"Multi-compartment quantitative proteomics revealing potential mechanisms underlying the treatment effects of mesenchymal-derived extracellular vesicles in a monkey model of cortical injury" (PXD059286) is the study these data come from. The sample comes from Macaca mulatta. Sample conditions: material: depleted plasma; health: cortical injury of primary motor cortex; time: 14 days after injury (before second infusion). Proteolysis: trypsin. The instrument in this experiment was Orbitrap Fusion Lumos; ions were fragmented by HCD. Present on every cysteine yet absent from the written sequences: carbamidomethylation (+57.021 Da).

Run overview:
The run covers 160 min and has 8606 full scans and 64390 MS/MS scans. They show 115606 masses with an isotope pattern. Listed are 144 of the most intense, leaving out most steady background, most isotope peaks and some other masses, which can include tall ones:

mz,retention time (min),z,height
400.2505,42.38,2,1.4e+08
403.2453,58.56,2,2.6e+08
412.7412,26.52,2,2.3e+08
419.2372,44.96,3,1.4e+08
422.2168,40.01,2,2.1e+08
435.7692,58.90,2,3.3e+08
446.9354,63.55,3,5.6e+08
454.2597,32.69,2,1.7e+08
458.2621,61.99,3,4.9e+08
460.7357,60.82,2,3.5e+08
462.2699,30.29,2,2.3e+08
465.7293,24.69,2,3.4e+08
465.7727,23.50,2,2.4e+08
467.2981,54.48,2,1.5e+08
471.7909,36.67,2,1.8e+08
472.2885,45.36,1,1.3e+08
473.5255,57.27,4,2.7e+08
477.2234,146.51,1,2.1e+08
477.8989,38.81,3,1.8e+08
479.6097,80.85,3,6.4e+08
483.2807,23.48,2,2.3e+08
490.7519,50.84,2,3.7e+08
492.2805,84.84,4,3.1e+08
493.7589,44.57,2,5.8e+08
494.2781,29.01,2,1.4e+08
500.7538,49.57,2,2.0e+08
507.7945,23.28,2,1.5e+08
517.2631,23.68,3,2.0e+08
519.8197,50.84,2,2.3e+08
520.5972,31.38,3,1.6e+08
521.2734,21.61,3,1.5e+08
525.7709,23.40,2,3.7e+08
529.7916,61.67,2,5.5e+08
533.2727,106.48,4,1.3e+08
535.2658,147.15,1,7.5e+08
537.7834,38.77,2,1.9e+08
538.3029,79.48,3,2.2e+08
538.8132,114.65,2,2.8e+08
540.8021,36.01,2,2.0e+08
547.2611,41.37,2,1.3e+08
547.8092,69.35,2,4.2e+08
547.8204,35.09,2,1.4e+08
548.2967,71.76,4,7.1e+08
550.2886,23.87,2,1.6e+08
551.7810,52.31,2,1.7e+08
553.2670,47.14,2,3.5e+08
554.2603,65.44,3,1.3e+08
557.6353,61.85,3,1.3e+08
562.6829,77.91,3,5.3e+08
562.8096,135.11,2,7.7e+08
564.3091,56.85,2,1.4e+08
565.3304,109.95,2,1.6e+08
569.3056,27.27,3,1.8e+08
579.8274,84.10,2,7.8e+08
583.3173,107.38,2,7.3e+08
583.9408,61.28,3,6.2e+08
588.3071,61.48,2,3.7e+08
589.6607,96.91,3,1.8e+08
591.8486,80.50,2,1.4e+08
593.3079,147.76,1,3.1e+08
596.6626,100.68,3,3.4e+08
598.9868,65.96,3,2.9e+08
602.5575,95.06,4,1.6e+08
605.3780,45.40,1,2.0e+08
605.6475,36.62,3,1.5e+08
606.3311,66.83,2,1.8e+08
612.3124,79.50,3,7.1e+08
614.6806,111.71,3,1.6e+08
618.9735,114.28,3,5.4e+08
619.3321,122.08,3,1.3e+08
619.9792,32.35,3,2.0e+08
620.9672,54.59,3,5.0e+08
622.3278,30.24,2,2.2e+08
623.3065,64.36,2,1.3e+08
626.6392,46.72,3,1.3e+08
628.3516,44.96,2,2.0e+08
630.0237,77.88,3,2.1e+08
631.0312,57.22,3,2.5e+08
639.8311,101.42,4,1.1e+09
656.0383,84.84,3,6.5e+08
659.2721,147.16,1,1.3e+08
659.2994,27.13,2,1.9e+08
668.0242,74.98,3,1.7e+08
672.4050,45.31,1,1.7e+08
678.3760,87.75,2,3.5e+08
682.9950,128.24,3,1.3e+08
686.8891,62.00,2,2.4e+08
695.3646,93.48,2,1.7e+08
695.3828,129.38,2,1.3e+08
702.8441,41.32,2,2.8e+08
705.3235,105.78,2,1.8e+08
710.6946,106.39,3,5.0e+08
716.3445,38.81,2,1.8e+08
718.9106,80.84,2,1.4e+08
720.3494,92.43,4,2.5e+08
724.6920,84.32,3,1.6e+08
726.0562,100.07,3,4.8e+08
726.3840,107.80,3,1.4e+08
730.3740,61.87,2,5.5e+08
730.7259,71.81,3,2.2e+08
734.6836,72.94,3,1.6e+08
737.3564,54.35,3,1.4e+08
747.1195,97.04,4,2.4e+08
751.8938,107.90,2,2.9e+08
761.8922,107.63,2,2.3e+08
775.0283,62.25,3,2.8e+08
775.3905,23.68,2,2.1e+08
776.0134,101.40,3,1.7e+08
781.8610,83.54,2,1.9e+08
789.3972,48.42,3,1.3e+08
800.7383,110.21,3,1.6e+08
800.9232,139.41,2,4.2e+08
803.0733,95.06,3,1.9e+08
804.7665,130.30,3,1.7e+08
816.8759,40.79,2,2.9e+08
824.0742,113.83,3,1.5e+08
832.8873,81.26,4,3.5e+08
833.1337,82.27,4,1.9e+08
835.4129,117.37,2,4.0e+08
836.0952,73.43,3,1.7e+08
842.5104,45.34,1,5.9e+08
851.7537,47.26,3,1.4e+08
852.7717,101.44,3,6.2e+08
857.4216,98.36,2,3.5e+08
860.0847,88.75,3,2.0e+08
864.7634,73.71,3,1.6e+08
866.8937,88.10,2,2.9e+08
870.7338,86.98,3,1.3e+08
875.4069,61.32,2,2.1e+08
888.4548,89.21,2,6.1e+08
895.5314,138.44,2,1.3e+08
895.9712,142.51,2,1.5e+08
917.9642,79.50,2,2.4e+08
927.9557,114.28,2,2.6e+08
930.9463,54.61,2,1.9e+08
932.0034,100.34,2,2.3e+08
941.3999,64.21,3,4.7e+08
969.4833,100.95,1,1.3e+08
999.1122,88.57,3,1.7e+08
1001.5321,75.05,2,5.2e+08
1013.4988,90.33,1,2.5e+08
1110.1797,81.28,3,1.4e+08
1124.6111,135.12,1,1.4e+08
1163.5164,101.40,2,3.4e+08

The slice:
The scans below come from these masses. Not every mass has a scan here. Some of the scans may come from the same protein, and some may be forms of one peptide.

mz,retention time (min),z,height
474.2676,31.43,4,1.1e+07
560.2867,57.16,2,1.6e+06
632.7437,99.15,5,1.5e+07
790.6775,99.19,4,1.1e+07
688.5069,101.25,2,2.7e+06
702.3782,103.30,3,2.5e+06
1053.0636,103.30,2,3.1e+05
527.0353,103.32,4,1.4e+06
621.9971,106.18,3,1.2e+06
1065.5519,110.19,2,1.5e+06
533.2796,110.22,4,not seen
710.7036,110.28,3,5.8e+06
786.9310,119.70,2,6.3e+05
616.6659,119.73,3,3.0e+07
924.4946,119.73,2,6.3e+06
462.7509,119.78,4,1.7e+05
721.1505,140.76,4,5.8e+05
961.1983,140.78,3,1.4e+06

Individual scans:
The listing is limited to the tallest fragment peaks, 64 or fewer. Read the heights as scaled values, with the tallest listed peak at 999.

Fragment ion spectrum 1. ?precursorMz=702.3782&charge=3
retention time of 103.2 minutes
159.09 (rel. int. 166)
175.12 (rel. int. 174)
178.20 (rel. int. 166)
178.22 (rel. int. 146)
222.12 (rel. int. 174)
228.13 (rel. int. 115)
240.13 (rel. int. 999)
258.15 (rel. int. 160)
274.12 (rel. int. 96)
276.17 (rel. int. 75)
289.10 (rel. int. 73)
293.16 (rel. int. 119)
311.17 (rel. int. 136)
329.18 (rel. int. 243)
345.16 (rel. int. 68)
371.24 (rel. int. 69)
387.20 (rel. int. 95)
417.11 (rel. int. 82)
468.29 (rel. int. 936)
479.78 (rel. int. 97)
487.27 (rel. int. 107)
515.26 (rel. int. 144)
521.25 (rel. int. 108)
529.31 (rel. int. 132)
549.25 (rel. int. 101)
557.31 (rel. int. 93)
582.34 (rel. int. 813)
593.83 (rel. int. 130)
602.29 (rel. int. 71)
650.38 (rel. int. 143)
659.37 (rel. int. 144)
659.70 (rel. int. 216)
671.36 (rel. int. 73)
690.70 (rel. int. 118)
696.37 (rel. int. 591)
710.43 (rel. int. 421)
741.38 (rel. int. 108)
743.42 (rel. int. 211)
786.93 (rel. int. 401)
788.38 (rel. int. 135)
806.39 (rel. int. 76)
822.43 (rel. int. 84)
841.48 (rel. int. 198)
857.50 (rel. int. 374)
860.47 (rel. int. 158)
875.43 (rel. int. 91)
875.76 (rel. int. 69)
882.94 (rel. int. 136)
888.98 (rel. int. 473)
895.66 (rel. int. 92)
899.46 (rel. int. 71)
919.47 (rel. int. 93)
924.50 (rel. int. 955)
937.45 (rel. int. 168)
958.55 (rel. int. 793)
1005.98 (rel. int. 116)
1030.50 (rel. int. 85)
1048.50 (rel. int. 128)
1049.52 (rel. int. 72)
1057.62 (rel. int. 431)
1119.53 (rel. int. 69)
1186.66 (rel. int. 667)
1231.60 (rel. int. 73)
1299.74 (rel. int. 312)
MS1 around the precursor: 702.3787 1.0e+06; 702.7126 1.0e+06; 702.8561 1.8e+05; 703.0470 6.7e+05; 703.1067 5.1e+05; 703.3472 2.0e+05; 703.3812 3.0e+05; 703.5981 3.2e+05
Call: EKAGFSWIEVTFKNPPVR
Match confidence: near certain
Close rivals: none
Ions assigned:
175.12,y1
371.24,y3
468.29,y4
582.34,y5
710.43,y6
857.50,y7
958.55,y8
479.78,y8(2+)
1057.62,y9
529.31,y9(2+)
1186.66,y10
593.83,y10(2+)
1299.74,y11
650.38,y11(2+)
743.42,y12(2+)
786.93,y13(2+)
860.47,y14(2+)
888.98,y15(2+)
924.50,y16(2+)
659.37,y17(3+)
258.15,b2
329.18,b3
919.47,b8
240.13,b2-H2O
311.17,b3-H2O
515.26,b5-H2O
602.29,b6-H2O
788.38,b7-H2O
1030.50,b9-H2O
1231.60,b11-NH3
696.37,p-H2O(3+)
274.12,int. SW
276.17,int. FK
387.20,int. SWI
487.27,int. FKNP
159.09,imm W
659.70,y17(3+) iso1

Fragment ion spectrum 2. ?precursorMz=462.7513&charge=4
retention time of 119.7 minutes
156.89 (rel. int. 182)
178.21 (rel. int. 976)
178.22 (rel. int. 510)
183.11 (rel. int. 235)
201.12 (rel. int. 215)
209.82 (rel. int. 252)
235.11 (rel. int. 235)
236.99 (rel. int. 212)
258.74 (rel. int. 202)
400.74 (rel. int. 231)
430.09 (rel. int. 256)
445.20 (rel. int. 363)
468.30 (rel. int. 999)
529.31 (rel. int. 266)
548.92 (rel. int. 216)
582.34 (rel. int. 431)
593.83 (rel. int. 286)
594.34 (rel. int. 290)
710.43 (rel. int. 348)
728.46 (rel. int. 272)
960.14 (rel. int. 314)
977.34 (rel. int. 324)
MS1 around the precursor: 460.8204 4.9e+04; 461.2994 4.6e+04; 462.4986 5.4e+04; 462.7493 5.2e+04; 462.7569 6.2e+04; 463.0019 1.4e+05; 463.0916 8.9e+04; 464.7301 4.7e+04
Relative to scan 1, this peptide measures about 257.14 Da lighter. Recurring here: that scan's y4, y5, y6, y9(2+) and y10(2+).
Call: AGFSWIEVTFKNPPVR
Match confidence: very likely
Close rivals: none
Ions assigned:
468.30,y4
582.34,y5
710.43,y6
529.31,y9(2+)
593.83,y10(2+)

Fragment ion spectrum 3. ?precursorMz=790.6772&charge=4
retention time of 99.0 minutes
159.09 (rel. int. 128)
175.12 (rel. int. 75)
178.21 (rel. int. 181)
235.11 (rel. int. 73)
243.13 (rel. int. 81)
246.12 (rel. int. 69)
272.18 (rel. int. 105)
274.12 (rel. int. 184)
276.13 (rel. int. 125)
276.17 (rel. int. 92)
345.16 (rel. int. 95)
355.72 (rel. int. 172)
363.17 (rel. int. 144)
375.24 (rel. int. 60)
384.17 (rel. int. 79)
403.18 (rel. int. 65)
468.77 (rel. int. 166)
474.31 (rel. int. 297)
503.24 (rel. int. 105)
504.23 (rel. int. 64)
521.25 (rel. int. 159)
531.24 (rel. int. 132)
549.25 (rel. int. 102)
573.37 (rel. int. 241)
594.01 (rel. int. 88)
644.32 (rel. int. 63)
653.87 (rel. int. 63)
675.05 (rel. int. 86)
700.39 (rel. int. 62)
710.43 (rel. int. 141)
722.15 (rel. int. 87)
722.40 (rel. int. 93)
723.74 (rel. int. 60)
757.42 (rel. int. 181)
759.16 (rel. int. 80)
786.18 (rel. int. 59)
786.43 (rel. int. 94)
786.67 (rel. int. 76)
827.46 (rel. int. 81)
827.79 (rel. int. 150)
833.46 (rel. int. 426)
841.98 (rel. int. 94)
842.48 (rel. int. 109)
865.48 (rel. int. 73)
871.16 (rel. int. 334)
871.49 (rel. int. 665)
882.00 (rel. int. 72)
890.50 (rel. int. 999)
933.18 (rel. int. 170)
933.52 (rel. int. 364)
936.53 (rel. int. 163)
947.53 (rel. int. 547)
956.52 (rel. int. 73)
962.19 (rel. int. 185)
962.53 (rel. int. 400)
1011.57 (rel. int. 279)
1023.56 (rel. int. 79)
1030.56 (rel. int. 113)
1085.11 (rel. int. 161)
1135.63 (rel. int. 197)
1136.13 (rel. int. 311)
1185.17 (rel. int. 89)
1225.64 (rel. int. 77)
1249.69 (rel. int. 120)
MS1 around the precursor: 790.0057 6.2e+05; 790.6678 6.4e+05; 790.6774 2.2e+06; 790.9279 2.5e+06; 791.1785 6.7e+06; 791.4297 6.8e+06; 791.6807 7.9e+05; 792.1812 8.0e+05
Call: AGFSWIEVTFKNPPVRVHASPEHVVVTR
Match confidence: near certain
Close rivals: none
Ions assigned:
175.12,y1
276.17,y2
375.24,y3
474.31,y4
573.37,y5
710.43,y6
355.72,y6(2+)
936.53,y8
468.77,y8(2+)
1023.56,y9
841.98,y15(2+)
890.50,y16(2+)
594.01,y16(3+)
947.53,y17(2+)
1011.57,y18(2+)
1085.11,y19(2+)
723.74,y19(3+)
1135.63,y20(2+)
757.42,y20(3+)
1185.17,y21(2+)
1249.69,y22(2+)
833.46,y22(3+)
871.16,y23(3+)
933.18,y24(3+)
276.13,b3
363.17,b4
549.25,b5
1225.64,b22(2+)
962.19,b26(3+)
882.00,y16-NH3(2+)
345.16,b4-H2O
531.24,b5-H2O
644.32,b6-H2O
521.25,a5
786.18,p-H2O(4+)
786.43,p-NH3(4+)
235.11,int. FS
243.13,int. IE
246.12,int. SW-CO
274.12,int. SW
159.09,imm W
786.67,p-NH3(4+) iso1
842.48,y15(2+) iso1
871.49,y23(3+) iso1
933.52,y24(3+) iso1
962.53,b26(3+) iso1
1136.13,y20(2+) iso1

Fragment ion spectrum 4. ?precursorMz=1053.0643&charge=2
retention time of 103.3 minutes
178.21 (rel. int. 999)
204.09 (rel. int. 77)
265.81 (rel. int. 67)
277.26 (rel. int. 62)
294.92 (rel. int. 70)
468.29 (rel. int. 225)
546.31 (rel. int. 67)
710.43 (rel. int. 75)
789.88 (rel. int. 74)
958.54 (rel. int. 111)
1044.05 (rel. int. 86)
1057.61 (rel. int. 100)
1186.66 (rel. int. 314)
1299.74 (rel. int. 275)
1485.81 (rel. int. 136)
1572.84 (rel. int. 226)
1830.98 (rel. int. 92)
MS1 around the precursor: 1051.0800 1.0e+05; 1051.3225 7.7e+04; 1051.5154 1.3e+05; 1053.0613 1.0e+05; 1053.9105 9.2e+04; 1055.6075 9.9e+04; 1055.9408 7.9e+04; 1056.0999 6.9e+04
The same neutral mass as scan 1, in a different charge state and at about the same time. The peaks in common include that scan's y4, y6, y8, y9, y10 and y11.
Call: EKAGFSWIEVTFKNPPVR
Match confidence: very likely
Close rivals: none
Ions assigned:
468.29,y4
710.43,y6
958.54,y8
1057.61,y9
1186.66,y10
1299.74,y11
1485.81,y12
1572.84,y13
1044.05,p-H2O(2+)

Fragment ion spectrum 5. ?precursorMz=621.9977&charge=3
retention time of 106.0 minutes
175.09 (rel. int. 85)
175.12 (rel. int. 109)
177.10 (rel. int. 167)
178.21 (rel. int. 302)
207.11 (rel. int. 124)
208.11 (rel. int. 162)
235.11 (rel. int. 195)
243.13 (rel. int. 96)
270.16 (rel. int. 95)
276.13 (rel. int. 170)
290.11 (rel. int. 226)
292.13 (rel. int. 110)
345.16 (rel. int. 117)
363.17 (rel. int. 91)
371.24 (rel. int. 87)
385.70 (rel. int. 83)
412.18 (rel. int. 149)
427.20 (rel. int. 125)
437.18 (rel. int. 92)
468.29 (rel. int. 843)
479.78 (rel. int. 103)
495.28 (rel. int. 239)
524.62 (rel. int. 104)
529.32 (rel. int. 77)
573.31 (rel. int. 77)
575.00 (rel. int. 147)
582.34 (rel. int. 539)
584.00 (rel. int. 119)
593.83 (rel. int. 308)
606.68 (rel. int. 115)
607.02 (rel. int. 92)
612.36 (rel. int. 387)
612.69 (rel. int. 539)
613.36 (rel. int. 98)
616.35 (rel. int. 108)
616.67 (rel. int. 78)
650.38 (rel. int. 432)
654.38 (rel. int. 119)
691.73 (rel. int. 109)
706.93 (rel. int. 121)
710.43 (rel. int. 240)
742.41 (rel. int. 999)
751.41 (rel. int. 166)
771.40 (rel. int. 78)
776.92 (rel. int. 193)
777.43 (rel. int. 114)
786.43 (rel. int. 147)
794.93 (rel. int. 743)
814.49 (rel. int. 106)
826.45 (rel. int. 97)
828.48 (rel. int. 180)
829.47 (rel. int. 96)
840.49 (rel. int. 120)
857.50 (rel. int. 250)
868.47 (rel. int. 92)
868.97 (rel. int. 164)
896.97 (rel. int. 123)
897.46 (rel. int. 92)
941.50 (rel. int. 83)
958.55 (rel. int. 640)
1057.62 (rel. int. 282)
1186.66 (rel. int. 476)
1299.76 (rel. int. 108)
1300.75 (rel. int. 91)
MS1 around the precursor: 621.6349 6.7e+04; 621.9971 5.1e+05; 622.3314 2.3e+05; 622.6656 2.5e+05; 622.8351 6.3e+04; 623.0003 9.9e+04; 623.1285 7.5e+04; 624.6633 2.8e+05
Relative to scan 2, the neutral mass is about 16.00 Da heavier. Recurring here: that scan's y4, y5, y6, y9(2+) and y10(2+).
Call: AGFSW(ox)IEVTFKNPPVR
Match confidence: very likely
Close rivals: none
Ions assigned:
175.12,y1
371.24,y3
468.29,y4
582.34,y5
710.43,y6
857.50,y7
958.55,y8
479.78,y8(2+)
1057.62,y9
529.32,y9(2+)
1186.66,y10
593.83,y10(2+)
650.38,y11(2+)
751.41,y12(2+)
794.93,y13(2+)
868.47,y14(2+)
896.97,y15(2+)
276.13,b3
363.17,b4
742.41,y12-H2O(2+)
345.16,b4-H2O
207.11,int. FS-CO
235.11,int. FS
243.13,int. IE
290.11,int. SW(ox)
292.13,int. GFS
437.18,int. FSW(ox)
868.97,y14(2+) iso1

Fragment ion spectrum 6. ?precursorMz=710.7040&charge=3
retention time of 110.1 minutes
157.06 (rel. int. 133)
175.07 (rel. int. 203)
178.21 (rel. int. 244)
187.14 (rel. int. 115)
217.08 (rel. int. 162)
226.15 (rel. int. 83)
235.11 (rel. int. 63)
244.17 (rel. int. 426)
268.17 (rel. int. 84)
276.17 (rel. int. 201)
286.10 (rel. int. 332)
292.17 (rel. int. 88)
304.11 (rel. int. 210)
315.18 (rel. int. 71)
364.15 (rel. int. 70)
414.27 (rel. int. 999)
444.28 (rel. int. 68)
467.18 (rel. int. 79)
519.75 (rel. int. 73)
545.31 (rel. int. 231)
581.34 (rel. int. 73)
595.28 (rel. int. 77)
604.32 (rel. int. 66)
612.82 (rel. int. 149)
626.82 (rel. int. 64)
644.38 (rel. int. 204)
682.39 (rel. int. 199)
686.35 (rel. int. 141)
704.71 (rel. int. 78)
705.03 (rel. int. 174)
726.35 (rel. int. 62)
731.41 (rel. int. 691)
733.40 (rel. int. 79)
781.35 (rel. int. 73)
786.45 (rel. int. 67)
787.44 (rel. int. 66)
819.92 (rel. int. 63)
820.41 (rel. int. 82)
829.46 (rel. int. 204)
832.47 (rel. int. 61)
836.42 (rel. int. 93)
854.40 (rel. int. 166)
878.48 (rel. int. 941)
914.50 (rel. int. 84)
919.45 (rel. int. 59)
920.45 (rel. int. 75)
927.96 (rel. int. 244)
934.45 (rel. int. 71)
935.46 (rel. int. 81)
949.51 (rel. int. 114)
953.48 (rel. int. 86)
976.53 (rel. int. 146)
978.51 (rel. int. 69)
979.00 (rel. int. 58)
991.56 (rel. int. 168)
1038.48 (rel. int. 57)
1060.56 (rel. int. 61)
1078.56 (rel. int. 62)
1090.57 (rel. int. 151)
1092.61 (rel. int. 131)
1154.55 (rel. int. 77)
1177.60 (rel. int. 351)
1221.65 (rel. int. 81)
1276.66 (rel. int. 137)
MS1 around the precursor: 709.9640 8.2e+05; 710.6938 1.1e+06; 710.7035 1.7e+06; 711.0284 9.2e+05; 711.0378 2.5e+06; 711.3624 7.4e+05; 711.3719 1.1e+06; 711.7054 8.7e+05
Call: SSEYKWKETLFSVMPGLK
Match confidence: near certain
Close rivals: none
Ions assigned:
414.27,y4
545.31,y5
644.38,y6
731.41,y7
878.48,y8
991.56,y9
1092.61,y10
1221.65,y11
832.47,y14(2+)
978.51,y16(2+)
175.07,b2
304.11,b3
467.18,b4
781.35,b6
1038.48,b8
519.75,b8(2+)
626.82,b10(2+)
157.06,b2-H2O
286.10,b3-H2O
704.71,p-H2O(3+)
705.03,p-NH3(3+)
217.08,int. SE
235.11,int. FS
268.17,int. PGL
292.17,int. YK
315.18,int. KW
Likely co-fragmented peptide: FKSEFSQVSNFFTHSLPK/3 at m/z 710.70, with y2 244.17, b2 276.17, y4 444.28, y5 581.34, y6 682.39, b6 726.35, y7 829.46, b7 854.40, b8 953.48, y8 976.53, y9 1090.57, b10 1154.55, y10 1177.60, y11 1276.66

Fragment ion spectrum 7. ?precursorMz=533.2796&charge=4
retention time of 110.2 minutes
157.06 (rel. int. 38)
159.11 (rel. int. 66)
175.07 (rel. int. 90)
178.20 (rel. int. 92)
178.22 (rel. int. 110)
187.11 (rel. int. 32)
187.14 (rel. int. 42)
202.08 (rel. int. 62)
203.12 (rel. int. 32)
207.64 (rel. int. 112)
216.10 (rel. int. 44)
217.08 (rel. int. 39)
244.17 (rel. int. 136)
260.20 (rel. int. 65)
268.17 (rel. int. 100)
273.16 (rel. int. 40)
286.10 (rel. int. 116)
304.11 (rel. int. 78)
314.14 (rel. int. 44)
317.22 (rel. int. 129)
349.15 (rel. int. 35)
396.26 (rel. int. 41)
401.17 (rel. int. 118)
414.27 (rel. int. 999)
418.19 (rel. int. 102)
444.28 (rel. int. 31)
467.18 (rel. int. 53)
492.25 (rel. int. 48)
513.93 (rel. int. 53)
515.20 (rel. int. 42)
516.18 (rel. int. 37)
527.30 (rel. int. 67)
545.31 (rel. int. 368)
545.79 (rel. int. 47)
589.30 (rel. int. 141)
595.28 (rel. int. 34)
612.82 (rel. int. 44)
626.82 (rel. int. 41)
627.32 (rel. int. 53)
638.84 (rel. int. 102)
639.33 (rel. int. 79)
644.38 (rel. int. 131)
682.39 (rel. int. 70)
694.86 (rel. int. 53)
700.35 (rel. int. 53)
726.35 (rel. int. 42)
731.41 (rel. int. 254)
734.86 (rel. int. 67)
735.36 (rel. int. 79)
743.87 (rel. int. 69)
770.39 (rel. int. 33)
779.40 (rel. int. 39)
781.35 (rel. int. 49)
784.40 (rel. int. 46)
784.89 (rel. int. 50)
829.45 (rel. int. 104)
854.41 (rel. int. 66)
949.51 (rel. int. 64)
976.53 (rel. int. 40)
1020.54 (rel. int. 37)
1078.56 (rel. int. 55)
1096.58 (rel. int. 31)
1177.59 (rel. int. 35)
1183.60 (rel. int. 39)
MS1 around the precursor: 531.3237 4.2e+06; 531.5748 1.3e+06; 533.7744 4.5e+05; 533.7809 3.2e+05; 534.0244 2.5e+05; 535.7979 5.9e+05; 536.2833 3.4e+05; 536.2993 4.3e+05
The same neutral mass as scan 6, in a different charge state and at about the same time. Recurring here: scan 6's b3, b4, b6, b10(2+), y4, y5, y6 and y7.
Call: SSEYKWKETLFSVMPGLK
Match confidence: near certain
Close rivals: none
Ions assigned:
260.20,y2
317.22,y3
159.11,y3(2+)
414.27,y4
207.64,y4(2+)
545.31,y5
273.16,y5(2+)
644.38,y6
731.41,y7
175.07,b2
304.11,b3
467.18,b4
781.35,b6
626.82,b10(2+)
700.35,b11(2+)
743.87,b12(2+)
396.26,y4-H2O
157.06,b2-H2O
286.10,b3-H2O
734.86,b12-H2O(2+)
784.40,b13-H2O(2+)
784.89,b13-NH3(2+)
187.11,int. SV
217.08,int. SE
268.17,int. PGL
627.32,b10(2+) iso1
735.36,b12-H2O(2+) iso1
Likely co-fragmented peptide: FKSEFSQVSNFFTHSLPK/4 at m/z 533.27, with y2 244.17, y4 444.28, b4 492.25, y6 682.39, y7 829.45, b7 854.41, y8 976.53

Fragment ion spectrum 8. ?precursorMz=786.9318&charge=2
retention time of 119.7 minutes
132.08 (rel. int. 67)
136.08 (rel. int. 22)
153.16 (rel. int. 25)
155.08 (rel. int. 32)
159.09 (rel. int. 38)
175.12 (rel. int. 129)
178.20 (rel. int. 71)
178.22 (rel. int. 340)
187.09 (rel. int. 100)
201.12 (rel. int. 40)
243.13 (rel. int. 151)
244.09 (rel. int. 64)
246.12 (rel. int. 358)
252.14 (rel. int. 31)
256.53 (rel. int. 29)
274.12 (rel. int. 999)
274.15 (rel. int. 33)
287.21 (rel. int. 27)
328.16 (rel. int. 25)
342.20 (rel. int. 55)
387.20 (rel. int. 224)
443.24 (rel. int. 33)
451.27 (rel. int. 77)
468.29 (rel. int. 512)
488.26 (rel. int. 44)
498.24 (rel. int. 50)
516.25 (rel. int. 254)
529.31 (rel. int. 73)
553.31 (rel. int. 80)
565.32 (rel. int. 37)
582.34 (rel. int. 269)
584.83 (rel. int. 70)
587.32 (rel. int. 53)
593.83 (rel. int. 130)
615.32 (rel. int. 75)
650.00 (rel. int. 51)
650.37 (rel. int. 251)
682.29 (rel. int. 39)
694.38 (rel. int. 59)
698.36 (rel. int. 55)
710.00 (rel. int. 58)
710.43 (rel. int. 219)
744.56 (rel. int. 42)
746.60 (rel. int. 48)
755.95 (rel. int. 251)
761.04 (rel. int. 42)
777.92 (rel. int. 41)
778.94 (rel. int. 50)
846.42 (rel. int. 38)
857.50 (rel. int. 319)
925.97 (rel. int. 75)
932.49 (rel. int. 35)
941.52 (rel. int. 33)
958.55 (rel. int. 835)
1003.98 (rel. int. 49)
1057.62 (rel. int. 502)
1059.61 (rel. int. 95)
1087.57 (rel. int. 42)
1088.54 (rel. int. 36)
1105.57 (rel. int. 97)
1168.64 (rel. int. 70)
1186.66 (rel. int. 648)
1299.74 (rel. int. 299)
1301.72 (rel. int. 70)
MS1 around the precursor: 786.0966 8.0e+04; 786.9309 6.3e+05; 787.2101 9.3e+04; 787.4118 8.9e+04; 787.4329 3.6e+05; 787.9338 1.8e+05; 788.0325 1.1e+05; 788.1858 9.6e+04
Relative to scan 2, this peptide measures about 275.13 Da lighter. Shared peaks include scan 2's y4, y5, y6, y9(2+) and y10(2+).
Call: SWIEVTFKNPPVR
Match confidence: near certain
Close rivals: none
Ions assigned:
175.12,y1
468.29,y4
582.34,y5
710.43,y6
857.50,y7
958.55,y8
1057.62,y9
529.31,y9(2+)
1186.66,y10
593.83,y10(2+)
1299.74,y11
650.37,y11(2+)
274.12,b2
387.20,b3
516.25,b4
615.32,b5
1105.57,b9
451.27,y4-NH3
565.32,y5-NH3
941.52,y8-NH3
1168.64,y10-H2O
584.83,y10-H2O(2+)
498.24,b4-H2O
1088.54,b9-NH3
246.12,a2
587.32,a5
777.92,p-H2O(2+)
201.12,int. VT
243.13,int. IE
342.20,int. IEV
159.09,imm W

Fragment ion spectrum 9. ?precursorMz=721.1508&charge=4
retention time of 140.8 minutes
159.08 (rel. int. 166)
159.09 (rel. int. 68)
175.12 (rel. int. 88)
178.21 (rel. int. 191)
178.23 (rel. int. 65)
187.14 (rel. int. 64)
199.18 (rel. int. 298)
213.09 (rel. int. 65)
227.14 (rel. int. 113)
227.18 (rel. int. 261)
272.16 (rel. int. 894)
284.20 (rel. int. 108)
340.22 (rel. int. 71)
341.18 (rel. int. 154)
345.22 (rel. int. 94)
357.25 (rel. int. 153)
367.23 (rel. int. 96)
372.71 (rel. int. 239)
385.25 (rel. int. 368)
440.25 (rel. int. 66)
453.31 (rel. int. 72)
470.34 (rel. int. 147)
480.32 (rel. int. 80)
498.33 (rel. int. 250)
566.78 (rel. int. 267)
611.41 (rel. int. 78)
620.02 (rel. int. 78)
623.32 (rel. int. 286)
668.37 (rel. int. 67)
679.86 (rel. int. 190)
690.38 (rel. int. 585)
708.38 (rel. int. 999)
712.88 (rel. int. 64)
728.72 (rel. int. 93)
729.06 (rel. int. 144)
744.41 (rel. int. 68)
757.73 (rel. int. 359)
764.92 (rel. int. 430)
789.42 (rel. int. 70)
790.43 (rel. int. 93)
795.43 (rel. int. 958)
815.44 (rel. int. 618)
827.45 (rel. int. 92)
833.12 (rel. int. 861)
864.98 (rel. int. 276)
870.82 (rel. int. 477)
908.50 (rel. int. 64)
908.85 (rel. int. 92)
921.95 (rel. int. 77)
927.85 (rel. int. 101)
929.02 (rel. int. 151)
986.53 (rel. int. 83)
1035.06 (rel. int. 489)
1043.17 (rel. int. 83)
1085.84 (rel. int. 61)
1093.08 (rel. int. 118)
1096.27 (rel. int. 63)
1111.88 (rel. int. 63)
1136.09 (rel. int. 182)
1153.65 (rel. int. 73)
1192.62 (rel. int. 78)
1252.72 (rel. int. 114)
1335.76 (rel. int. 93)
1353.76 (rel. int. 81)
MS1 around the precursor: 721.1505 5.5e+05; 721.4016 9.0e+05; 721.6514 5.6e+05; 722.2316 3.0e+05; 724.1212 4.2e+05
Call: TGLLLLSDPDKVTIGLLSWDGRGEGLR
Match confidence: near certain
Close rivals: none
Ions assigned:
175.12,y1
345.22,y3
744.41,y7
372.71,y7(2+)
566.78,y10(2+)
623.32,y11(2+)
679.86,y12(2+)
708.38,y13(2+)
764.92,y14(2+)
815.44,y15(2+)
864.98,y16(2+)
929.02,y17(2+)
986.53,y18(2+)
1035.06,y19(2+)
690.38,y19(3+)
728.72,y20(3+)
1136.09,y21(2+)
757.73,y21(3+)
1192.62,y22(2+)
795.43,y22(3+)
833.12,y23(3+)
870.82,y24(3+)
159.08,b2
272.16,b3
385.25,b4
498.33,b5
611.41,b6
1153.65,b11
1252.72,b12
1353.76,b13
367.23,b4-H2O
480.32,b5-H2O
1335.76,b13-H2O
668.37,b13-H2O(2+)
357.25,a4
470.34,a5
199.18,int. LL-CO
213.09,int. DP
227.18,int. LL
284.20,int. GLL
341.18,int. PDK
440.25,int. PDKV
159.09,imm W
729.06,y20(3+) iso1

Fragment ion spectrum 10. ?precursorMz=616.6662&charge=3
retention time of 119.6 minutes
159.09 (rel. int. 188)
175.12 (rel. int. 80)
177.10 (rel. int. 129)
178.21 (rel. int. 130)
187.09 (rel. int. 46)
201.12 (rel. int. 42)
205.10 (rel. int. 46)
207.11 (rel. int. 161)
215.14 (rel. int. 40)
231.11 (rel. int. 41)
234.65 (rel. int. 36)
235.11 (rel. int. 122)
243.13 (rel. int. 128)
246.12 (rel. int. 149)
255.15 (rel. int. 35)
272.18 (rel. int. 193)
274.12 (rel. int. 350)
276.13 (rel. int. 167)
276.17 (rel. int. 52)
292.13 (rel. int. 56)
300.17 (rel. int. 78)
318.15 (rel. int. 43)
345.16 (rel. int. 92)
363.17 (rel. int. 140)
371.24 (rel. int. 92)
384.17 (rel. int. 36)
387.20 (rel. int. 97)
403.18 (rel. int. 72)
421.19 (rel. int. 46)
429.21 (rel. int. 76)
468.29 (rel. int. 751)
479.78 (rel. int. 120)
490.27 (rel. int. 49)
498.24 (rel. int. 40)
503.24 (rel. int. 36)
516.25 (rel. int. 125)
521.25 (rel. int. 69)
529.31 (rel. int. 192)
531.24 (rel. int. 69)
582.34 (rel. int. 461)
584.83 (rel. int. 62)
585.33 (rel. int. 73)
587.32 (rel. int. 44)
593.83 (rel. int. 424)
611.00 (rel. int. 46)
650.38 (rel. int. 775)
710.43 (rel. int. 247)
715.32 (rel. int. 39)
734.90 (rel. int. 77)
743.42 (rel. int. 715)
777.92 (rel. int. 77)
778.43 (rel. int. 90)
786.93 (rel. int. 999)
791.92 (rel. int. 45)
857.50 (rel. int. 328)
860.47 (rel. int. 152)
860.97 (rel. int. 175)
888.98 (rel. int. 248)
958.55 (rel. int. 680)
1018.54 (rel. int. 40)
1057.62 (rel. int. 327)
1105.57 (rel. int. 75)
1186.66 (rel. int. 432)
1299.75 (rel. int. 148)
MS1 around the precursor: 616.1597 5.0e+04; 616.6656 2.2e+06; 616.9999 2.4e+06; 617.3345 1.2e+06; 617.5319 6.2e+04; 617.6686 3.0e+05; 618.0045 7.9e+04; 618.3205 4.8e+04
The same neutral mass as scan 2, in a different charge state and at about the same time. Shared peaks include scan 2's y4, y5, y6, y9(2+) and y10(2+).
Call: AGFSWIEVTFKNPPVR
Match confidence: near certain
Close rivals: none
Ions assigned:
175.12,y1
371.24,y3
468.29,y4
234.65,y4(2+)
582.34,y5
710.43,y6
857.50,y7
958.55,y8
479.78,y8(2+)
1057.62,y9
529.31,y9(2+)
1186.66,y10
593.83,y10(2+)
1299.75,y11
650.38,y11(2+)
743.42,y12(2+)
786.93,y13(2+)
860.47,y14(2+)
888.98,y15(2+)
276.13,b3
363.17,b4
584.83,y10-H2O(2+)
734.90,y12-NH3(2+)
777.92,y13-H2O(2+)
345.16,b4-H2O
531.24,b5-H2O
611.00,p-NH3(3+)
177.10,int. GF-CO
201.12,int. VT
205.10,int. GF
207.11,int. FS-CO
215.14,int. IE-CO
235.11,int. FS
243.13,int. IE
246.12,int. SW-CO
272.18,int. WI-CO
274.12,int. SW
276.17,int. FK
292.13,int. GFS
300.17,int. WI
387.20,int. SWI
403.18,int. FSW-H2O
421.19,int. FSW
429.21,int. WIE
516.25,int. SWIE
159.09,imm W
585.33,y10-H2O(2+) iso1
778.43,y13-H2O(2+) iso1
860.97,y14(2+) iso1

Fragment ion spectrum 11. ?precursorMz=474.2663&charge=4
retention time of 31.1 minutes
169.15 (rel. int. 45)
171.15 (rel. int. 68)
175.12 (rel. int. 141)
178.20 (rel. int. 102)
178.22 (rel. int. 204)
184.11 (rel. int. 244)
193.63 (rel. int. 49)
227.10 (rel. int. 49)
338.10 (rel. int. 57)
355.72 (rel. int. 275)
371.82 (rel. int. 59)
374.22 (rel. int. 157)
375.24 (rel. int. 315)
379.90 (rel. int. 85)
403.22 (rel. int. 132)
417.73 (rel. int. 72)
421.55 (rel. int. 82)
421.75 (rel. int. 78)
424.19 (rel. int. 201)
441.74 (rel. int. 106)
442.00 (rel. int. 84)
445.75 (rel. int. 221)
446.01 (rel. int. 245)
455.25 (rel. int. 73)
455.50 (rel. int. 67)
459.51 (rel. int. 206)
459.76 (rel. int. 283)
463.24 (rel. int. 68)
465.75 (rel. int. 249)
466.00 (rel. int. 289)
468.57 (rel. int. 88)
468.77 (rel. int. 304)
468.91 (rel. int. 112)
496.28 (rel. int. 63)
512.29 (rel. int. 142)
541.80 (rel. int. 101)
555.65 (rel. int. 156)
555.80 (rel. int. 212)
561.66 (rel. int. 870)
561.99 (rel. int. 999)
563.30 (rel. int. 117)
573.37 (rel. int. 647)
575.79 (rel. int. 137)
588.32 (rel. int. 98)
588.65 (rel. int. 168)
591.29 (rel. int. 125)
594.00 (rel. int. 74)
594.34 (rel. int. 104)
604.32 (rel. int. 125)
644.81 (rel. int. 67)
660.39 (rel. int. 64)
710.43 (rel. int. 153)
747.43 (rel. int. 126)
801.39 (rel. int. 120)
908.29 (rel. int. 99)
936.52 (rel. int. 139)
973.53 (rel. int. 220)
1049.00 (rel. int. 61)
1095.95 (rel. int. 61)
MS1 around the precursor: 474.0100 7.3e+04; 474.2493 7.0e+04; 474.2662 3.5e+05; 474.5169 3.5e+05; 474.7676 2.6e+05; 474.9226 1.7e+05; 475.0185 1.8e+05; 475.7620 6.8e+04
Compared with scan 3, the neutral mass is about 1265.64 Da lighter. Recurring here: scan 3's y1, y3, y5, y6, y6(2+), y8, y8(2+) and y16(3+).
Call: NPPVRVHASPEHVVVTR
Match confidence: near certain
Close rivals: none
Ions assigned:
175.12,y1
375.24,y3
573.37,y5
710.43,y6
355.72,y6(2+)
936.52,y8
468.77,y8(2+)
512.29,y9(2+)
496.28,y13(3+)
561.66,y15(3+)
594.00,y16(3+)
445.75,y16(4+)
459.76,y8-H2O(2+)
184.11,a2
660.39,int. PVRVHA
446.01,y16(4+) iso1
561.99,y15(3+) iso1
594.34,y16(3+) iso1

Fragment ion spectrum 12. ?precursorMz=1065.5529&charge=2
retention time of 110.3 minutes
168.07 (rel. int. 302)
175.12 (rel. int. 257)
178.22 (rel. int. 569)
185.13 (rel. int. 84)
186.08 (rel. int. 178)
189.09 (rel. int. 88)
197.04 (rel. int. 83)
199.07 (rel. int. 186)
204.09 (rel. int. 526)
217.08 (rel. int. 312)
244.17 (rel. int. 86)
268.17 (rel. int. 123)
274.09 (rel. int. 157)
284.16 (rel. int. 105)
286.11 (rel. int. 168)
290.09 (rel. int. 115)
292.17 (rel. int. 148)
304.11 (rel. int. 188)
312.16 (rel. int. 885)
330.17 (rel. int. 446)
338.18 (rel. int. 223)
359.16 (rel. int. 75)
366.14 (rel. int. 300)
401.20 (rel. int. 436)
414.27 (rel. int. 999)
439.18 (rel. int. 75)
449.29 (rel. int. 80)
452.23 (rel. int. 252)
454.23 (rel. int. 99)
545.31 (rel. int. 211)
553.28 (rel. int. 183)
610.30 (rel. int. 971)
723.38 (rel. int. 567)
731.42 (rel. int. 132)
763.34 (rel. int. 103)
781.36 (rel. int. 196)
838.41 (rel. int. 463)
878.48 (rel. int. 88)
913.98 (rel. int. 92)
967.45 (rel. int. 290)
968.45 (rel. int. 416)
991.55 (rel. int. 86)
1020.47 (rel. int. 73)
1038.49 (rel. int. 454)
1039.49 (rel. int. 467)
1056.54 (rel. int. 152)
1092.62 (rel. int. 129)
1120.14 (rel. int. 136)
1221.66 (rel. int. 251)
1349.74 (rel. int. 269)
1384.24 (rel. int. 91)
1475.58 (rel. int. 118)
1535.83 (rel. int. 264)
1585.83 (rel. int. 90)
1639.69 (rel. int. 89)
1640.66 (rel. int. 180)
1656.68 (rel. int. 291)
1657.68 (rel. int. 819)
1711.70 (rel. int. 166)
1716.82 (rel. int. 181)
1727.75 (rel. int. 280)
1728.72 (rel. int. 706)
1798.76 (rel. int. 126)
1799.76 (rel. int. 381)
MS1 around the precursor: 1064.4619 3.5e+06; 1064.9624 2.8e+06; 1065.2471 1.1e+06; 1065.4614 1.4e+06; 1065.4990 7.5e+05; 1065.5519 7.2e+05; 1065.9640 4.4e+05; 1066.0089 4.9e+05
Same neutral mass as scan 6, in a different charge state and at about the same time. Shared peaks include scan 6's b8, y4, y5, y7, y8, y9, y10 and y11.
Call: SSEYKWKETLFSVMPGLK
Match confidence: near certain
Close rivals: none
Ions assigned:
414.27,y4
545.31,y5
731.42,y7
878.48,y8
991.55,y9
1092.62,y10
1221.66,y11
1349.74,y12
1535.83,y13
913.98,y15(2+)
304.11,b3
781.36,b6
1038.49,b8
1716.82,b14
286.11,b3-H2O
763.34,b6-H2O
1020.47,b8-H2O
1056.54,p-H2O(2+)
268.17,int. PGL
1039.49,b8 iso1

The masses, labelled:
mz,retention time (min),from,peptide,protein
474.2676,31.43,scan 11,NPPVRVHASPEHVVVTR,Inter-alpha-trypsin inhibitor heavy chain 4 (G7ML30)
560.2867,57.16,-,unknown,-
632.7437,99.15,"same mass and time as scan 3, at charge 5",AGFSWIEVTFKNPPVRVHASPEHVVVTR,Inter-alpha-trypsin inhibitor heavy chain 4 (G7ML30)
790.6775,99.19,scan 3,AGFSWIEVTFKNPPVRVHASPEHVVVTR,Inter-alpha-trypsin inhibitor heavy chain 4 (G7ML30)
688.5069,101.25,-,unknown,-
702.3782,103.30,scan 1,EKAGFSWIEVTFKNPPVR,Inter-alpha-trypsin inhibitor heavy chain 4 (G7ML30)
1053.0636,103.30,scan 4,EKAGFSWIEVTFKNPPVR,Inter-alpha-trypsin inhibitor heavy chain 4 (G7ML30)
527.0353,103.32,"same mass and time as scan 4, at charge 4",EKAGFSWIEVTFKNPPVR,Inter-alpha-trypsin inhibitor heavy chain 4 (G7ML30)
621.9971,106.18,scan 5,AGFSW(ox)IEVTFKNPPVR,Inter-alpha-trypsin inhibitor heavy chain 4 (G7ML30)
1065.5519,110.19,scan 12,SSEYKWKETLFSVMPGLK,Inter-alpha-trypsin inhibitor heavy chain 4 (G7ML30)
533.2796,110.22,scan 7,SSEYKWKETLFSVMPGLK,Inter-alpha-trypsin inhibitor heavy chain 4 (G7ML30)
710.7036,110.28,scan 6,SSEYKWKETLFSVMPGLK,Inter-alpha-trypsin inhibitor heavy chain 4 (G7ML30)
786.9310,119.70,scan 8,SWIEVTFKNPPVR,Inter-alpha-trypsin inhibitor heavy chain 4 (G7ML30)
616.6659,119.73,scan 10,AGFSWIEVTFKNPPVR,Inter-alpha-trypsin inhibitor heavy chain 4 (G7ML30)
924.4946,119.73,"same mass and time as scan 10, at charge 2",AGFSWIEVTFKNPPVR,Inter-alpha-trypsin inhibitor heavy chain 4 (G7ML30)
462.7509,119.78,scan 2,AGFSWIEVTFKNPPVR,Inter-alpha-trypsin inhibitor heavy chain 4 (G7ML30)
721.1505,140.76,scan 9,TGLLLLSDPDKVTIGLLSWDGRGEGLR,Inter-alpha-trypsin inhibitor heavy chain 4 (G7ML30)
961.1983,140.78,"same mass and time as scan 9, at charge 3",TGLLLLSDPDKVTIGLLSWDGRGEGLR,Inter-alpha-trypsin inhibitor heavy chain 4 (G7ML30)

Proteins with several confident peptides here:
- Scans 1, 2, 3, 4, 5, 6, 7, 8, 9, 10, 11 and 12: 7 peptides of Inter-alpha-trypsin inhibitor heavy chain 4 (EGK_11564, G7ML30). These scans cover residues 777-806, 810-827 and 833-859 of its 931 residues.